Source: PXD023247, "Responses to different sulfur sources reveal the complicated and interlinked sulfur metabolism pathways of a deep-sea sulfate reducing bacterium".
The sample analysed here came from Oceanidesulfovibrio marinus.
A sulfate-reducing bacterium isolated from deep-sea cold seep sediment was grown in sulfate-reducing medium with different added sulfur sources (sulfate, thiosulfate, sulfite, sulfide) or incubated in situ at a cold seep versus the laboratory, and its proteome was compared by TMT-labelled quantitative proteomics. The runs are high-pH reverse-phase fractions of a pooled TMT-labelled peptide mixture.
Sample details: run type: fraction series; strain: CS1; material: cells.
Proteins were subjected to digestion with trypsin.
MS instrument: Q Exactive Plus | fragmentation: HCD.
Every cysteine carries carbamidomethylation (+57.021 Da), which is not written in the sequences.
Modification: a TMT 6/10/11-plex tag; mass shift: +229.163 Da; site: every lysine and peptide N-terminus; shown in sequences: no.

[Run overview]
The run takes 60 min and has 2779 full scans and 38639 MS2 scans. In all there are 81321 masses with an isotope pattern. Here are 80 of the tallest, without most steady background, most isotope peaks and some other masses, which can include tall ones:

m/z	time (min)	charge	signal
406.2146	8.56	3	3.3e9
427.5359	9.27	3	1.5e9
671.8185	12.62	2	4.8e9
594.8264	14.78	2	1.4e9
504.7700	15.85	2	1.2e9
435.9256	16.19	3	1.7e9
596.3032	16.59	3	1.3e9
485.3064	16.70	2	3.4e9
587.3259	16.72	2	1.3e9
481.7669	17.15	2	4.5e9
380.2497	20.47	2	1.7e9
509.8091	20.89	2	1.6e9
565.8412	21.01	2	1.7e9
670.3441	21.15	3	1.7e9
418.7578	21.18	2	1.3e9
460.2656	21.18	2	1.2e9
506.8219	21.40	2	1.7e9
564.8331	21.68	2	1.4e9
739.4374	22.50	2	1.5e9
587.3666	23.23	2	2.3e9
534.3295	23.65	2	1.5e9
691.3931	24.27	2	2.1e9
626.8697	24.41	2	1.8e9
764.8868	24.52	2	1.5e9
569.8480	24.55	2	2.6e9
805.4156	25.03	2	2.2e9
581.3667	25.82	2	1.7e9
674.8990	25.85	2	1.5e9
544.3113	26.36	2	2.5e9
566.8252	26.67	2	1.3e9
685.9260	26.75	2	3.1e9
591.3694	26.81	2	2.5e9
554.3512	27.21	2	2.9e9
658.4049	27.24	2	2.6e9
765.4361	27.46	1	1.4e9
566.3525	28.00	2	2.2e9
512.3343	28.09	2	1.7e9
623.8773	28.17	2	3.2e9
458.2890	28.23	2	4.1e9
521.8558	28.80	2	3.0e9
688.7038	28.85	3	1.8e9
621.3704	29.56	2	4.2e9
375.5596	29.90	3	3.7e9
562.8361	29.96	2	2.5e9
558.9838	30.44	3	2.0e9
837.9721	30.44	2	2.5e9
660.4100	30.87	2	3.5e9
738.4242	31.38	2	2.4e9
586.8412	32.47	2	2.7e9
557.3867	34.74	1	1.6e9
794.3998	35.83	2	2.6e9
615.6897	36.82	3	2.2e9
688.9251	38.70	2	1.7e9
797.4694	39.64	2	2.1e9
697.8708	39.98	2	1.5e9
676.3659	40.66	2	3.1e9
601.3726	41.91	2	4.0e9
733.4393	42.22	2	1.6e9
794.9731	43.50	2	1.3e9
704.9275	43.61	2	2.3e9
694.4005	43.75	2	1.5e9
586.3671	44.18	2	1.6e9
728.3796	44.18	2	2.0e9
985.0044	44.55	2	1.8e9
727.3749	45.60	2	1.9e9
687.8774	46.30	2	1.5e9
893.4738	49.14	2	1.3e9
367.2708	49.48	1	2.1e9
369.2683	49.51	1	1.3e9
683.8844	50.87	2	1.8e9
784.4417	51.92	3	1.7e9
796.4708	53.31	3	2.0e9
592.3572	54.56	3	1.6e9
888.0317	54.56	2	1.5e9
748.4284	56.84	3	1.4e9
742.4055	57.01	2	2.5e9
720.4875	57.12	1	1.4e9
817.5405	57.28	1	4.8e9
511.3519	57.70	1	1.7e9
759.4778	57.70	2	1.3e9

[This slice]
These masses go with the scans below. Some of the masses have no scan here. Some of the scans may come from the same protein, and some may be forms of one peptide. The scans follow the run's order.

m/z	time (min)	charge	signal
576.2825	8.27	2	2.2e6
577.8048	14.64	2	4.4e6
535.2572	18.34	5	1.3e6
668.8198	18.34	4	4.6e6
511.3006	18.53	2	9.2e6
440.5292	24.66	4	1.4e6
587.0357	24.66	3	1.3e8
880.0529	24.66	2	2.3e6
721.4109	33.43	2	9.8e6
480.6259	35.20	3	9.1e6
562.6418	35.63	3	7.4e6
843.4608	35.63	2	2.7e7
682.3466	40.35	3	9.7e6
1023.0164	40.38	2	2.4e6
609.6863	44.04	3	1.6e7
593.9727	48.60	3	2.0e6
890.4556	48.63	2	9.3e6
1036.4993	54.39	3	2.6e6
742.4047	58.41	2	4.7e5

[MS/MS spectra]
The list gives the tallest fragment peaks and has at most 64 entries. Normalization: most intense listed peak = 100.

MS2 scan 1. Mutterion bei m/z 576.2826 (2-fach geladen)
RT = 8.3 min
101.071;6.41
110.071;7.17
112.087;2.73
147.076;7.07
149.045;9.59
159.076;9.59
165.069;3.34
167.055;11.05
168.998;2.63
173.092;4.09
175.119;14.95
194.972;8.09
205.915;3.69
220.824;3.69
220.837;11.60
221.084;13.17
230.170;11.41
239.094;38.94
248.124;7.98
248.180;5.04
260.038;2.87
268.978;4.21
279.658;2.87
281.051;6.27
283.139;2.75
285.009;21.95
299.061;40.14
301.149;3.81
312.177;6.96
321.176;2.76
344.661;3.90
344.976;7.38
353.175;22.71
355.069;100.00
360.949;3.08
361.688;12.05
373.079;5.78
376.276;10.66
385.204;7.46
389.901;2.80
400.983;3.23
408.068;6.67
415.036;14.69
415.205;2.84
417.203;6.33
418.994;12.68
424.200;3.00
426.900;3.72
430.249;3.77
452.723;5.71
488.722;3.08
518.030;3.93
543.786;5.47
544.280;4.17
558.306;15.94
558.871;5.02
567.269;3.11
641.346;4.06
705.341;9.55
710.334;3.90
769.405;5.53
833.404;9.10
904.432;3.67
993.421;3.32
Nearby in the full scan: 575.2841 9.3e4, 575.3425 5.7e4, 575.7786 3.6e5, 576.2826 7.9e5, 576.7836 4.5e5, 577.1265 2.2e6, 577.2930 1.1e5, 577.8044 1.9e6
Call: AEQM(+15.99)QATGA (confidence 90%)
Fragment assignments: 558.306: b3, 230.170: intact tag, 705.341: b4, 833.404: b5, 248.124: y3, 147.076: y2, 101.071: Q immonium, 769.405: b5-CH4SO, 544.280: precursor-CH4SO(2+), 641.346: b4-CH4SO, 301.149: y4-H2O, 430.249: b2, 904.432: b6, 567.269: precursor-H2O(2+)

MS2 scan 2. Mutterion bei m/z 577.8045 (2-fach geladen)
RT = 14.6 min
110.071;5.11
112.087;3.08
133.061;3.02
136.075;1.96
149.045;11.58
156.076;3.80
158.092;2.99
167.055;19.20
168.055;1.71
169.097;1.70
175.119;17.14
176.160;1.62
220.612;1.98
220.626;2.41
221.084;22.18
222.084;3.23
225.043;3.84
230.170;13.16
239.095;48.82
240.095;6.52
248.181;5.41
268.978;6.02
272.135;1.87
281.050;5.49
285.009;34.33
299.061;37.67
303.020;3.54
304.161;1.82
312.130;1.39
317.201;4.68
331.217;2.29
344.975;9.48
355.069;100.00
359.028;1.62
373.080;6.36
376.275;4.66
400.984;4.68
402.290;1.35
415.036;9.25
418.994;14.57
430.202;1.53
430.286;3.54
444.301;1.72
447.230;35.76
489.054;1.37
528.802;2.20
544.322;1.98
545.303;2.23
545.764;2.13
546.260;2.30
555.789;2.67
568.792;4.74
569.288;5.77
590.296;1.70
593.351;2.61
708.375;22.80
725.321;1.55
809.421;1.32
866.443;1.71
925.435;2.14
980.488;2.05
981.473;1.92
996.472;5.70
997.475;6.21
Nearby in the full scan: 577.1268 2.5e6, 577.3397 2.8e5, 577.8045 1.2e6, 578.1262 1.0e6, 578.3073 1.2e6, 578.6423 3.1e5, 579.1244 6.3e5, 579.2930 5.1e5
Call: SIYDTGNR (confidence 99%)
Fragment assignments: 447.230: y4, 708.375: b4, 175.119: y1, 230.170: intact tag, 569.288: precursor-NH3(2+), 568.792: precursor-H2O(2+), 317.201: b1, 430.286: b2, 112.087: R-NH3 immonium, 158.092: y1-NH3, 593.351: b3, 980.488: b7, 136.075: Y immonium, 272.135: y2-NH3, 866.443: b6, 725.321: y6, 430.202: y4-NH3, 402.290: a2, 809.421: b5

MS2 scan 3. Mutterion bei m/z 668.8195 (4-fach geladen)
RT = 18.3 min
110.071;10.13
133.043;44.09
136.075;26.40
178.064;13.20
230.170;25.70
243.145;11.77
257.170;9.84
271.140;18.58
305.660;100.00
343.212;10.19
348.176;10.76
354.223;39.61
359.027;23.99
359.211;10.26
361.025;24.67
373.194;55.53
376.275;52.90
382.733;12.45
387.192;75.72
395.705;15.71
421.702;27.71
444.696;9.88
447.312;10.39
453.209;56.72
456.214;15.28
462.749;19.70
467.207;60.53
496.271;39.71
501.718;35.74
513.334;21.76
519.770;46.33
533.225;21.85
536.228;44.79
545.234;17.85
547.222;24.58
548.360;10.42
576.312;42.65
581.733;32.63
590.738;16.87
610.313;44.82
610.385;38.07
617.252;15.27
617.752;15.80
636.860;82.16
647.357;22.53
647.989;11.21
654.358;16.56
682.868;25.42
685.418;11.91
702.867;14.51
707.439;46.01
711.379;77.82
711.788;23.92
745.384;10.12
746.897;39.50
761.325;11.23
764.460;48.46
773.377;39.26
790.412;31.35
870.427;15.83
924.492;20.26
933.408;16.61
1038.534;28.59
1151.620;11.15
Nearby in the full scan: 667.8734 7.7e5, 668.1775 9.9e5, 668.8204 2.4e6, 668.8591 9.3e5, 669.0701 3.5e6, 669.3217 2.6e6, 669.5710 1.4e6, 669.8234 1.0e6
Call: EHNYCCSAGGGVINCGPPHK (confidence 99%)
Fragment assignments: 305.660: b3(2+), 711.379: y12(2+), 387.192: b4(2+), 467.207: b5(2+), 376.275: y1, 764.460: y5, 519.770: y7(2+), 707.439: y4, 610.313: b3, 133.043: C(cam) immonium, 576.312: y8(2+), 496.271: b2, 354.223: y4(2+), 746.897: y13(2+), 773.377: b4, 610.385: y3, 581.733: b7-H2O(2+), 790.412: y14(2+), 1038.534: y7, 136.075: Y immonium, 230.170: intact tag, 682.868: y11(2+), 547.222: b6(2+), 711.788: b11(2+), 513.334: y2, 924.492: y6, 462.749: y6(2+), 271.140: int. GGGV, 590.738: b7(2+), 933.408: b5, 654.358: y10(2+), 870.427: y15(2+), 617.752: b8-H2O(2+) M+1, 617.252: b8-H2O(2+), 702.867: y12-NH3(2+), 382.733: y5(2+), 761.325: b12(2+), 1151.620: y8, 359.211: b1, 110.071: H immonium, 745.384: a4, 257.170: y2(2+)

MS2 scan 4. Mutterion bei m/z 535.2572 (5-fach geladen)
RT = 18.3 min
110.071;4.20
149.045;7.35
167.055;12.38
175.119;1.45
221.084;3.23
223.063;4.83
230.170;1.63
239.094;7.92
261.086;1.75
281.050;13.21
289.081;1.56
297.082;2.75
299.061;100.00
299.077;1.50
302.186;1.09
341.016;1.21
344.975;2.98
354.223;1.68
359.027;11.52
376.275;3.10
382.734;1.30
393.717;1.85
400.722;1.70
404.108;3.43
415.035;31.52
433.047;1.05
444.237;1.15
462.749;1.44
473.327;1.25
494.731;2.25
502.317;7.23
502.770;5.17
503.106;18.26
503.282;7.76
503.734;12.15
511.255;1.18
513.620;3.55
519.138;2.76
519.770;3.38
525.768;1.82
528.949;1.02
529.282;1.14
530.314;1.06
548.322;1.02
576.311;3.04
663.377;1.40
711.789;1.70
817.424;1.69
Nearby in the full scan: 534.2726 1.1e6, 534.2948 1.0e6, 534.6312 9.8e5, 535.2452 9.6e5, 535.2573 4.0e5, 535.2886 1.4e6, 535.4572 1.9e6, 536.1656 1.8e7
Same neutral mass as scan 3, in a different charge state and at about the same time. Recurring here: scan 3's b11(2+), y1, y4(2+), y5(2+), y6(2+), y7(2+) and y8(2+).
Call: EHNYCCSAGGGVINCGPPHK (confidence 90%)
Fragment assignments: 110.071: H immonium, 519.770: y7(2+), 376.275: y1, 576.311: y8(2+), 711.789: b11(2+), 354.223: y4(2+), 230.170: intact tag, 462.749: y6(2+), 382.734: y5(2+), 511.255: y7-NH3(2+)

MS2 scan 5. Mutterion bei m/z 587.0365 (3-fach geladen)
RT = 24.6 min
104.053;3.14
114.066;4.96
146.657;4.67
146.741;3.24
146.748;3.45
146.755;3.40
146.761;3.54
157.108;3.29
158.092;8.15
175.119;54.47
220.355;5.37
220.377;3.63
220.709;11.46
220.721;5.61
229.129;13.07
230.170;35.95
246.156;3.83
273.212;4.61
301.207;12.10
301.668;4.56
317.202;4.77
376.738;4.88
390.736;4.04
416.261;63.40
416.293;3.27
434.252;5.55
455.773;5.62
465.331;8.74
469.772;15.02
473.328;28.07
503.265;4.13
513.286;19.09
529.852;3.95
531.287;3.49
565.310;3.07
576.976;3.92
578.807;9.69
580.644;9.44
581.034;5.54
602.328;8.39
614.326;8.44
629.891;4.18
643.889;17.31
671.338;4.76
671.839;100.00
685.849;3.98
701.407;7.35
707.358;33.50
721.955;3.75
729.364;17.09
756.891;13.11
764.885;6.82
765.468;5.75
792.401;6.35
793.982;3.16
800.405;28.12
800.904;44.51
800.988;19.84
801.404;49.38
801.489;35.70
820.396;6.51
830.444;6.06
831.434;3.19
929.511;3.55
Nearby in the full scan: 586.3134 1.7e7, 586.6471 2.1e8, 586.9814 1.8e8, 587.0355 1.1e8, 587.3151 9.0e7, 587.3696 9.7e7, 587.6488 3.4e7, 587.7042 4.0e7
Call: SGEVVEVKPK (confidence 90%)
Fragment assignments: 230.170: intact tag, 473.328: y2, 643.889: b8(2+), 465.331: y4(2+), 602.328: b4, 701.407: b5, 830.444: b6, 581.034: precursor-H2O(3+), 317.202: b1, 503.265: b3, 529.852: y5(2+), 721.955: y9(2+), 929.511: b7

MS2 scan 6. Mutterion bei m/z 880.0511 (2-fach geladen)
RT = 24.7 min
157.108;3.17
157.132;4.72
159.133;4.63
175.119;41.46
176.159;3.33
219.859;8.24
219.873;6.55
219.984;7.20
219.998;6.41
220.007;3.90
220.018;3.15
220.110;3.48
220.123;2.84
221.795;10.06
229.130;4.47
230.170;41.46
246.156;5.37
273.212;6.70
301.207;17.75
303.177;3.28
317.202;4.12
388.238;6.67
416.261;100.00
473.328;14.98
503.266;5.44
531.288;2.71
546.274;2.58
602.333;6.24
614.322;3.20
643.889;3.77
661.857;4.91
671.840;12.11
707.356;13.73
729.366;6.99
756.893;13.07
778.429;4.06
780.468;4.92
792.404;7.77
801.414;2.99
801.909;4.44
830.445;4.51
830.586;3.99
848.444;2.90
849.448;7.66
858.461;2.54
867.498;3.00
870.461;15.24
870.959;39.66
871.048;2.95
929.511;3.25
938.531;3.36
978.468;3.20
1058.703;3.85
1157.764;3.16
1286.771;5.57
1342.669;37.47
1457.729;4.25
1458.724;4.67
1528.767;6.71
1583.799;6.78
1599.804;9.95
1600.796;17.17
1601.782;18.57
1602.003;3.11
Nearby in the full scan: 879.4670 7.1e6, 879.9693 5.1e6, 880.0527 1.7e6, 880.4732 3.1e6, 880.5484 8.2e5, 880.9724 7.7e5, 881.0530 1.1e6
Same neutral mass as scan 5, in a different charge state and at about the same time. The peaks in common include that scan's b1, b3, b4, b6, b7, b8(2+) and y2.
Call: SGEVVEVKPK (confidence 90%)
Fragment assignments: 230.170: intact tag, 473.328: y2, 602.333: b4, 1286.771: b8, 503.266: b3, 830.445: b6, 317.202: b1, 830.586: y3, 1058.703: y5, 643.889: b8(2+), 929.511: b7, 1157.764: y6, 871.048: precursor-H2O(2+)

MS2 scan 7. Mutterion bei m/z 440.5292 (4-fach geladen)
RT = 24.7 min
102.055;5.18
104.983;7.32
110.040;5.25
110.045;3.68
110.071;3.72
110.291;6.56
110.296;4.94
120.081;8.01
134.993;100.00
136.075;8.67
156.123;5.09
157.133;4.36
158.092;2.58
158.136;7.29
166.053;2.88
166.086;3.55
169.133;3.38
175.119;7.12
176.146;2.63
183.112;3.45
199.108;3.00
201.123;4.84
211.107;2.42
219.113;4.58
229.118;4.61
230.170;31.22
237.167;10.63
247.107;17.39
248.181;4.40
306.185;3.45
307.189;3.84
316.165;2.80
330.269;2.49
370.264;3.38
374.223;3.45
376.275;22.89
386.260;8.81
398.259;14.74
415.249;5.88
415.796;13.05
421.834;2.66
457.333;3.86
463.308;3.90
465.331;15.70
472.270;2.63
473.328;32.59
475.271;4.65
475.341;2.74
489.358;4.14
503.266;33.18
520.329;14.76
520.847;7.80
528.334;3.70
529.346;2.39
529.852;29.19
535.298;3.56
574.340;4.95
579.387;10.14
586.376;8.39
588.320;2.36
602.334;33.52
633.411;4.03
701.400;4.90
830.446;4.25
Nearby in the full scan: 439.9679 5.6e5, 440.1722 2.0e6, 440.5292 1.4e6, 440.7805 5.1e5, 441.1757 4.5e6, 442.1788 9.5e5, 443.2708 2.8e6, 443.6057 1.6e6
Same neutral mass as scan 5, in a different charge state and at about the same time. Shared peaks include scan 5's b3, b4, b5, b6, y2, y4(2+) and y5(2+).
Call: SGEVVEVKPK (confidence 99%)
Fragment assignments: 602.334: b4, 503.266: b3, 473.328: y2, 230.170: intact tag, 529.852: y5(2+), 376.275: y1, 465.331: y4(2+), 415.796: y3(2+), 237.167: y2(2+), 579.387: y6(2+), 586.376: int. EVK, 520.847: y5-H2O(2+), 102.055: E immonium, 574.340: a4, 701.400: b5, 475.271: a3, 830.446: b6, 374.223: b2

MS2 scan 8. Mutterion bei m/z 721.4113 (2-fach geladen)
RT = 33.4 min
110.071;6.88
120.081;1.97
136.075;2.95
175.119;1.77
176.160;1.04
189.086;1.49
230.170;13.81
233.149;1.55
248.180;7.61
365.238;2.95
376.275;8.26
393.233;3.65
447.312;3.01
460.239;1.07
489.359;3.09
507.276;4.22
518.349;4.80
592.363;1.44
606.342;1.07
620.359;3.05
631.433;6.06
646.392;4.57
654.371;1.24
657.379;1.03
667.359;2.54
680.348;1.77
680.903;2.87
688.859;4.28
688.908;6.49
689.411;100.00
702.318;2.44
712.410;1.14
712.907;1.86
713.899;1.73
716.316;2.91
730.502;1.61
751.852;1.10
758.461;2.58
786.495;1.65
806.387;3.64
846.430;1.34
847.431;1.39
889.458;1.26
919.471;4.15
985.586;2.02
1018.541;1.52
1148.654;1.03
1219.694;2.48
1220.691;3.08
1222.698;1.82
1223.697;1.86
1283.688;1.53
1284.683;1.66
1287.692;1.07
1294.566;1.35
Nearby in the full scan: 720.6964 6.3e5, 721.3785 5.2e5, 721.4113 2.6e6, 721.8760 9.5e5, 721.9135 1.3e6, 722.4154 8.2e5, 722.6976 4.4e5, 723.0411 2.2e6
Call: YNLGM(+15.99)ELK (confidence 90%)
Fragment assignments: 689.411: precursor-CH4SO(2+), 230.170: intact tag, 376.275: y1, 507.276: b2, 393.233: b1, 489.359: y2, 620.359: b3, 365.238: a1, 136.075: Y immonium, 758.461: y5-CH4SO, 985.586: y7-CH4SO, 712.907: precursor-H2O(2+) M+1, 592.363: a3, 889.458: b6-CH4SO, 712.410: precursor-H2O(2+)

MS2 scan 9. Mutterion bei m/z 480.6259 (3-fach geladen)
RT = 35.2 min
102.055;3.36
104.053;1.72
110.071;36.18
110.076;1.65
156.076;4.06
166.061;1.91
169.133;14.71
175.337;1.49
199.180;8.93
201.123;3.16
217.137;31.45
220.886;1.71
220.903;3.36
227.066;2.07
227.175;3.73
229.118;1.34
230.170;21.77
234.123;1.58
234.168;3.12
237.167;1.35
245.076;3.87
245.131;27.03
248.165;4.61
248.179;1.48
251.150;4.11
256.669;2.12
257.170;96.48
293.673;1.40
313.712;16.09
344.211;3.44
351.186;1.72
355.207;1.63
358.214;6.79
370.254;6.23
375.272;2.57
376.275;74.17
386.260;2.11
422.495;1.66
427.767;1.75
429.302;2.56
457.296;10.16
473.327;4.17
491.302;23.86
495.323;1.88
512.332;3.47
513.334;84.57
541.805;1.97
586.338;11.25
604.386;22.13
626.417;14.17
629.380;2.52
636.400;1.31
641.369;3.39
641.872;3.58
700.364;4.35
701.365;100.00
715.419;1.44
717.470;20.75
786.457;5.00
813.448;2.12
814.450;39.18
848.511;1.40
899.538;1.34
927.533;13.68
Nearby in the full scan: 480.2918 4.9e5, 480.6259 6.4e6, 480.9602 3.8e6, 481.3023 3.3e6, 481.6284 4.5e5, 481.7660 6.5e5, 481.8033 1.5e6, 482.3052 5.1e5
Call: GGLEDIIHK (confidence 99%)
Fragment assignments: 701.365: b5, 257.170: y2(2+), 513.334: y2, 376.275: y1, 814.450: b6, 110.071: H immonium, 230.170: intact tag, 313.712: y3(2+), 626.417: y3, 927.533: b7, 586.338: b4, 457.296: b3, 199.180: int. II-CO, 370.254: y4(2+), 786.457: a6, 251.150: int. IH, 245.076: int. ED, 227.175: int. II, 344.211: b2, 102.055: E immonium, 201.123: int. DI-CO, 429.302: a3, 227.066: int. ED-H2O, 495.323: y2-H2O, 427.767: y5(2+), 899.538: a7, 229.118: int. DI

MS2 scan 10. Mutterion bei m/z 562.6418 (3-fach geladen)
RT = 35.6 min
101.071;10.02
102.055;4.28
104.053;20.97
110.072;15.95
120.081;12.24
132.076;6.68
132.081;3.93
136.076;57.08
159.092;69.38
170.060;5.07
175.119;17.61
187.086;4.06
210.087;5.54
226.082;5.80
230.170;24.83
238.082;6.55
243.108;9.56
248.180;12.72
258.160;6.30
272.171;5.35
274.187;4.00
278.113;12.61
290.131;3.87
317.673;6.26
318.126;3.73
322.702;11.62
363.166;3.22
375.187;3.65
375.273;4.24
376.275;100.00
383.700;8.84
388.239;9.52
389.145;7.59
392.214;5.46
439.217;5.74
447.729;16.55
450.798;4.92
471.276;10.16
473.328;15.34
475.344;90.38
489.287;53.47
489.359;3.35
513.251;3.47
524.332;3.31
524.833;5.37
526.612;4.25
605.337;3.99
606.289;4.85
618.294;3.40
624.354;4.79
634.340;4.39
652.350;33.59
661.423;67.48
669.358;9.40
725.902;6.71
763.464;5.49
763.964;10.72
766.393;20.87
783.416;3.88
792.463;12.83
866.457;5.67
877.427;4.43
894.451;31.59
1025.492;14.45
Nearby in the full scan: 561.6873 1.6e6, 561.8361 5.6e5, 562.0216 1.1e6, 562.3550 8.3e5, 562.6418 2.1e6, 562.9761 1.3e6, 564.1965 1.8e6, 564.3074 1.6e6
Call: SATYNQMWVK (confidence 99%)
Fragment assignments: 376.275: y1, 475.344: y2, 159.092: W immonium, 661.423: y3, 136.076: Y immonium, 489.287: b3, 652.350: b4, 894.451: b6, 230.170: intact tag, 104.053: M immonium, 766.393: b5, 1025.492: b7, 792.463: y4, 278.113: int. YN, 322.702: y3-NH3(2+), 471.276: b3-H2O, 101.071: Q immonium, 243.108: int. NQ, 388.239: b2, 866.457: a6, 624.354: a4, 877.427: b6-NH3, 634.340: b4-H2O, 290.131: int. MW-CO, 318.126: int. MW

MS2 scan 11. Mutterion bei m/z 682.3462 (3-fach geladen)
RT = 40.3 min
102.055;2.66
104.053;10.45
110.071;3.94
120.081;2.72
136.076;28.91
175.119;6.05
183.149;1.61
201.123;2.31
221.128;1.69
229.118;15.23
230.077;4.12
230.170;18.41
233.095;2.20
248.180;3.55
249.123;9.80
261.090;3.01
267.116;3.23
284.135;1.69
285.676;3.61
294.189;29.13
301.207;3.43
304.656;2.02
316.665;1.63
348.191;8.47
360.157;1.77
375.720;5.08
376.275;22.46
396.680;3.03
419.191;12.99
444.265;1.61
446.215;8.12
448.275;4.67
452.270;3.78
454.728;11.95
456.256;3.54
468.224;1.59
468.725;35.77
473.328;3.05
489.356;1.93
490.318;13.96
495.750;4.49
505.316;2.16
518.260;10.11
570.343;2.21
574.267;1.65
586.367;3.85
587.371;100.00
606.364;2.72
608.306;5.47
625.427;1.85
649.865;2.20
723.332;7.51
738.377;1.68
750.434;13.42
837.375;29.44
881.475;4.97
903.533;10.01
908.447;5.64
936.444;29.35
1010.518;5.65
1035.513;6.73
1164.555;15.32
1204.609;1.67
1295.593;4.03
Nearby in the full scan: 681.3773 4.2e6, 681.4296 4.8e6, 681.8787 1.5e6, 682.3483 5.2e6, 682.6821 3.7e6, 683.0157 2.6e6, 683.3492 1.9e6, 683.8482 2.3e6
Call: AFCDNVVEMYPNK (confidence 99%)
Fragment assignments: 587.371: y3, 837.375: b5, 936.444: b6, 294.189: y3(2+), 136.076: Y immonium, 376.275: y1, 230.170: intact tag, 1164.555: b8, 229.118: int. VE, 490.318: y2, 750.434: y4, 104.053: M immonium, 723.332: b4, 1035.513: b7, 1010.518: y6, 908.447: a6, 608.306: b3, 375.720: y4(2+), 881.475: y5, 448.275: b2, 230.077: int. DN, 1295.593: b9, 285.676: y3-NH3(2+), 301.207: b1, 261.090: int. EM, 120.081: F immonium, 102.055: E immonium, 201.123: int. VE-CO, 570.343: y3-NH3, 233.095: int. EM-CO, 360.157: int. VEM

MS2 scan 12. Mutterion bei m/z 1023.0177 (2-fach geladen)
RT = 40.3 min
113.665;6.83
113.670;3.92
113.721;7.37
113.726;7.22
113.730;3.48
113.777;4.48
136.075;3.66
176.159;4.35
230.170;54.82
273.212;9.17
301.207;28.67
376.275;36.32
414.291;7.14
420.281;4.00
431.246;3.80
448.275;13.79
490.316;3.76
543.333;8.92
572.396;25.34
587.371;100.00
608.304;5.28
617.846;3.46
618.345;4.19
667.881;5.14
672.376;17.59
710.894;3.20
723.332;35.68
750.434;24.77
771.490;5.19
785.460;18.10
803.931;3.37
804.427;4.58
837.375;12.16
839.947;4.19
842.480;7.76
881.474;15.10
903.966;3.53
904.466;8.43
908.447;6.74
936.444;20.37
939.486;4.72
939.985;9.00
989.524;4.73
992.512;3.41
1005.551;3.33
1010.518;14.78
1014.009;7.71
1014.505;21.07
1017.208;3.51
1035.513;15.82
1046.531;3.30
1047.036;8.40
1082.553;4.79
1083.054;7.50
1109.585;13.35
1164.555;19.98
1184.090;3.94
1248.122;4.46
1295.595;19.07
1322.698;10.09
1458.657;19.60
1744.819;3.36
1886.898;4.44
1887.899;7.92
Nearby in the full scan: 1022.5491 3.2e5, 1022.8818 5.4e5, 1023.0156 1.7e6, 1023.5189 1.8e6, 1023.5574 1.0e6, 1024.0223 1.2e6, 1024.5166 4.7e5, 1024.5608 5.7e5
Same neutral mass as scan 11, at another charge and at about the same time. The peaks in common include that scan's b8, b9, y1, y2, y3, y4, y5 and y6.
Call: AFCDNVVEMYPNK (confidence 99%)
Fragment assignments: 587.371: y3, 230.170: intact tag, 376.275: y1, 723.332: b4, 301.207: b1, 750.434: y4, 1014.505: precursor-NH3(2+), 936.444: b6, 1164.555: b8, 1458.657: b10, 1295.595: b9, 1035.513: b7, 881.474: y5, 1010.518: y6, 448.275: b2, 1109.585: y7, 837.375: b5, 1322.698: y9, 273.212: a1, 1014.009: precursor-H2O(2+), 908.447: a6, 608.304: b3, 420.281: a2, 490.316: y2, 136.075: Y immonium, 992.512: y6-H2O, 1744.819: y12

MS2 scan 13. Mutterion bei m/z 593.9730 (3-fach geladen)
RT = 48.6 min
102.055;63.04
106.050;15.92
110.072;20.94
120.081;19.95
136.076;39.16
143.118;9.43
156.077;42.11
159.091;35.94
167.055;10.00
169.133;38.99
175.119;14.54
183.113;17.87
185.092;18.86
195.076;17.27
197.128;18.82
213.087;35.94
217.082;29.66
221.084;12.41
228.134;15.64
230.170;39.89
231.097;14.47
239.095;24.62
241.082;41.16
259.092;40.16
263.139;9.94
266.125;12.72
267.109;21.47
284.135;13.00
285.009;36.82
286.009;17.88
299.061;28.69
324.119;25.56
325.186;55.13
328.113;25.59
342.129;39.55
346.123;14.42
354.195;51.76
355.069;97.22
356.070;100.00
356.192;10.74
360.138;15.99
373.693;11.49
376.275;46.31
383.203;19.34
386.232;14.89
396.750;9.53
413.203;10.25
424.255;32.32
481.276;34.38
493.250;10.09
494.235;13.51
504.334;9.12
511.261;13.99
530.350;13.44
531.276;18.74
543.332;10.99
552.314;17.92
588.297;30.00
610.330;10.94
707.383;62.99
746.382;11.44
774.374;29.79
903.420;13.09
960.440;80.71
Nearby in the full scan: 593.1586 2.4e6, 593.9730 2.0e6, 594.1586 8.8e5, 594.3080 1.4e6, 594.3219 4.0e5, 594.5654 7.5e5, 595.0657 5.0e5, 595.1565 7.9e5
Call: WDGWEGLPVQVQH (confidence 99%)
Fragment assignments: 960.440: b6, 102.055: E immonium, 707.383: y6, 325.186: int. PVQ, 354.195: y6(2+), 156.077: y1, 230.170: intact tag, 159.091: W immonium, 424.255: int. PVQV, 588.297: b3, 774.374: b4, 267.109: y2-NH3, 110.072: H immonium, 383.203: y3, 531.276: b2, 552.314: int. PVQVQ, 511.261: y4, 494.235: y4-NH3, 903.420: b5, 284.135: y2, 266.125: y2-H2O, 746.382: a4, 610.330: y5, 356.192: int. QVQ, 493.250: y4-H2O

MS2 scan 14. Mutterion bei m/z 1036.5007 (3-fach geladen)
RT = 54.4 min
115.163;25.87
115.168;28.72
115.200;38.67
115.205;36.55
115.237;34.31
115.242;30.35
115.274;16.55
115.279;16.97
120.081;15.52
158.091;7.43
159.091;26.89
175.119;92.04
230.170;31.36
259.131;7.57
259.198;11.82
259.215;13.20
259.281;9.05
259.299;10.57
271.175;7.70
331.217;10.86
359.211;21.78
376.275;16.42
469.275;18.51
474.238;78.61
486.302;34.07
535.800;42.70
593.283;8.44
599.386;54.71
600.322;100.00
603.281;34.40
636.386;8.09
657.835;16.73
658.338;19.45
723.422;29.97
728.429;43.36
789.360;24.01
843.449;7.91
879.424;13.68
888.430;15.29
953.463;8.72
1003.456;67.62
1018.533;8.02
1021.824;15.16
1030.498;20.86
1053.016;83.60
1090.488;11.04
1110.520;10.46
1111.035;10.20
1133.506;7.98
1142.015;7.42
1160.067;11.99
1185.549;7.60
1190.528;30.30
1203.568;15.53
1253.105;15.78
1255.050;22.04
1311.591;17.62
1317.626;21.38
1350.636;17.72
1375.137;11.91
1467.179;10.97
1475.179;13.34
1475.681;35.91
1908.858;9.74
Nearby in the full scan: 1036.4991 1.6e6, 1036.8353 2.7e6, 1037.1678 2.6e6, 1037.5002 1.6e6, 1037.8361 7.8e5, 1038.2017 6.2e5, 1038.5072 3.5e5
Call: EDEWVDSLFWQEDEARDELPTLR (confidence 99%)
Fragment assignments: 600.322: y10(2+), 175.119: y1, 1053.016: y17(2+), 474.238: b2, 1003.456: b6, 599.386: y5, 728.429: y6, 535.800: y9(2+), 603.281: b3, 486.302: y4, 230.170: intact tag, 1190.528: b17(2+), 159.091: W immonium, 789.360: b4, 1255.050: b18(2+), 359.211: b1, 1317.626: y21(2+), 1030.498: precursor-H2O(3+), 658.338: y11(2+) M+1, 469.275: y4-NH3, 1350.636: b9, 1311.591: b19(2+), 657.835: y11(2+), 1253.105: y20(2+), 1203.568: b8, 120.081: F immonium, 888.430: b5, 879.424: y14(2+), 1160.067: y19(2+), 1375.137: y22(2+), 1090.488: b7, 1467.179: b22(2+), 331.217: a1, 1110.520: y18(2+), 1908.858: b13, 843.449: y7, 271.175: y2-NH3, 1185.549: b8-H2O, 158.091: y1-NH3

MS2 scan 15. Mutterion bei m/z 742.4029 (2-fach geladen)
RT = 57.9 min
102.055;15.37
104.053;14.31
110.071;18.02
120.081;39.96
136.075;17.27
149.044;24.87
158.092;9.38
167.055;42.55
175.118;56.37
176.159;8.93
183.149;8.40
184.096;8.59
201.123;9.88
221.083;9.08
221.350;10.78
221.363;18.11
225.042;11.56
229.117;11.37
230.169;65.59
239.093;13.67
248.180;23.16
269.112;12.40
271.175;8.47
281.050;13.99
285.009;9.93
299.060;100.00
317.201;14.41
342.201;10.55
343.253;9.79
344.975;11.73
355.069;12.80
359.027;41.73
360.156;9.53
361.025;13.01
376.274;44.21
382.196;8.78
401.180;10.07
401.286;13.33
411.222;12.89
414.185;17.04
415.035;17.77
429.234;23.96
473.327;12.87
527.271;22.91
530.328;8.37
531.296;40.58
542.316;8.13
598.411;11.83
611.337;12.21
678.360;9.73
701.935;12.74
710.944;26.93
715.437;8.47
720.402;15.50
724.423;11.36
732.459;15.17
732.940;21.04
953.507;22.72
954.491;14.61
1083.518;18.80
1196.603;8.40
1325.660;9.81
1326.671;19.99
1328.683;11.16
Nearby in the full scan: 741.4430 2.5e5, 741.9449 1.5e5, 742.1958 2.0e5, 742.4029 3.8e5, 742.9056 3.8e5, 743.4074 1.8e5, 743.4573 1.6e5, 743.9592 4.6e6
Call: SVDFFEELLR (confidence 99%)
Fragment assignments: 230.169: intact tag, 175.118: y1, 531.296: b3, 120.081: F immonium, 953.507: y7, 1083.518: b7, 102.055: E immonium, 317.201: b1, 401.286: y3, 678.360: b4, 158.092: y1-NH3, 271.175: y2-NH3, 1196.603: b8, 530.328: y4

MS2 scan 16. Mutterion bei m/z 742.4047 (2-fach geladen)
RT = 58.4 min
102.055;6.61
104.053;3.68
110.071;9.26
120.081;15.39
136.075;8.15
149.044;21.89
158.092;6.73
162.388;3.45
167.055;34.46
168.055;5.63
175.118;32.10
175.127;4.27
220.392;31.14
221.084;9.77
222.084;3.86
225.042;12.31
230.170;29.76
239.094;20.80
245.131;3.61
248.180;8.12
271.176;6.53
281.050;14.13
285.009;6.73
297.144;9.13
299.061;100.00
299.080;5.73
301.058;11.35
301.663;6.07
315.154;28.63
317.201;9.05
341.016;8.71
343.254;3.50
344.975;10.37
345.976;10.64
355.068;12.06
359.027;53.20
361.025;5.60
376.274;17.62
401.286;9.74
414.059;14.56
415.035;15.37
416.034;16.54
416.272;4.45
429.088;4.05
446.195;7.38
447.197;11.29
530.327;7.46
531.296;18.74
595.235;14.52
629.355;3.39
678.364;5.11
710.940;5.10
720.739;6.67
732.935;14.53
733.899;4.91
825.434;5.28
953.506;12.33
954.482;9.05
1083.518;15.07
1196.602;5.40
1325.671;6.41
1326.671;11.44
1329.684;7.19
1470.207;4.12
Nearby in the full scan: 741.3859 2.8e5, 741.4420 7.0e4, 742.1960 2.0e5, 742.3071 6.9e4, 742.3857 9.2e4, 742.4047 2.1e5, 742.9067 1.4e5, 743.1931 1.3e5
The same precursor as scan 15. The peaks in common include scan 15's b3, b4, b7, b8, y1, y3, y4 and y7.
Call: SVDFFEELLR (confidence 99%)
Fragment assignments: 175.118: y1, 230.170: intact tag, 531.296: b3, 120.081: F immonium, 1083.518: b7, 953.506: y7, 401.286: y3, 317.201: b1, 954.482: b6, 530.327: y4, 158.092: y1-NH3, 102.055: E immonium, 271.176: y2-NH3, 1196.602: b8, 825.434: b5, 678.364: b4, 416.272: b2

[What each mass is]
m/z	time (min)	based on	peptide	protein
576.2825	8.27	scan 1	AEQM(+15.99)QATGA	(Fe-S)-binding protein (A0A6P1ZGE9)
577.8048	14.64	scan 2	SIYDTGNR	(Fe-S)-binding protein (A0A6P1ZGE9)
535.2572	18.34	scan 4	EHNYCCSAGGGVINCGPPHK	(Fe-S)-binding protein (A0A6P1ZGE9)
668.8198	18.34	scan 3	EHNYCCSAGGGVINCGPPHK	(Fe-S)-binding protein (A0A6P1ZGE9)
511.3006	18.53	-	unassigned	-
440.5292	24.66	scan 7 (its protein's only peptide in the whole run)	SGEVVEVKPK	Integration host factor subunit beta (A0A6P1ZEJ2) (rests on one peptide)
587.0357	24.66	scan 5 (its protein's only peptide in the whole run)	SGEVVEVKPK	Integration host factor subunit beta (A0A6P1ZEJ2) (rests on one peptide)
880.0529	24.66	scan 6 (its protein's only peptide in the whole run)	SGEVVEVKPK	Integration host factor subunit beta (A0A6P1ZEJ2) (rests on one peptide)
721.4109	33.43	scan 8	YNLGM(+15.99)ELK	(Fe-S)-binding protein (A0A6P1ZGE9)
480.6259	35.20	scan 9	GGLEDIIHK	(Fe-S)-binding protein (A0A6P1ZGE9)
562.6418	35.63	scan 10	SATYNQMWVK	(Fe-S)-binding protein (A0A6P1ZGE9)
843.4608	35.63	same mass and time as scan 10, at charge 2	SATYNQMWVK	(Fe-S)-binding protein (A0A6P1ZGE9)
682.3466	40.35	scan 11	AFCDNVVEMYPNK	(Fe-S)-binding protein (A0A6P1ZGE9)
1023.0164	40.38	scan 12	AFCDNVVEMYPNK	(Fe-S)-binding protein (A0A6P1ZGE9)
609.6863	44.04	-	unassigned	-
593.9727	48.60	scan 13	WDGWEGLPVQVQH	(Fe-S)-binding protein (A0A6P1ZGE9)
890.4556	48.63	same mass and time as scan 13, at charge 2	WDGWEGLPVQVQH	(Fe-S)-binding protein (A0A6P1ZGE9)
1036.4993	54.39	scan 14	EDEWVDSLFWQEDEARDELPTLR	(Fe-S)-binding protein (A0A6P1ZGE9)
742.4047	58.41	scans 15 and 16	SVDFFEELLR	(Fe-S)-binding protein (A0A6P1ZGE9)

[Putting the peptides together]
- Scans 1, 2, 3, 4, 8, 9, 10, 11, 12, 13, 14, 15 and 16: 10 peptides of (Fe-S)-binding protein (DQK91_09065, A0A6P1ZGE9). These scans cover residues 163-195, 288-318, 356-388, 399-407 and 419-435 of its 451 residues.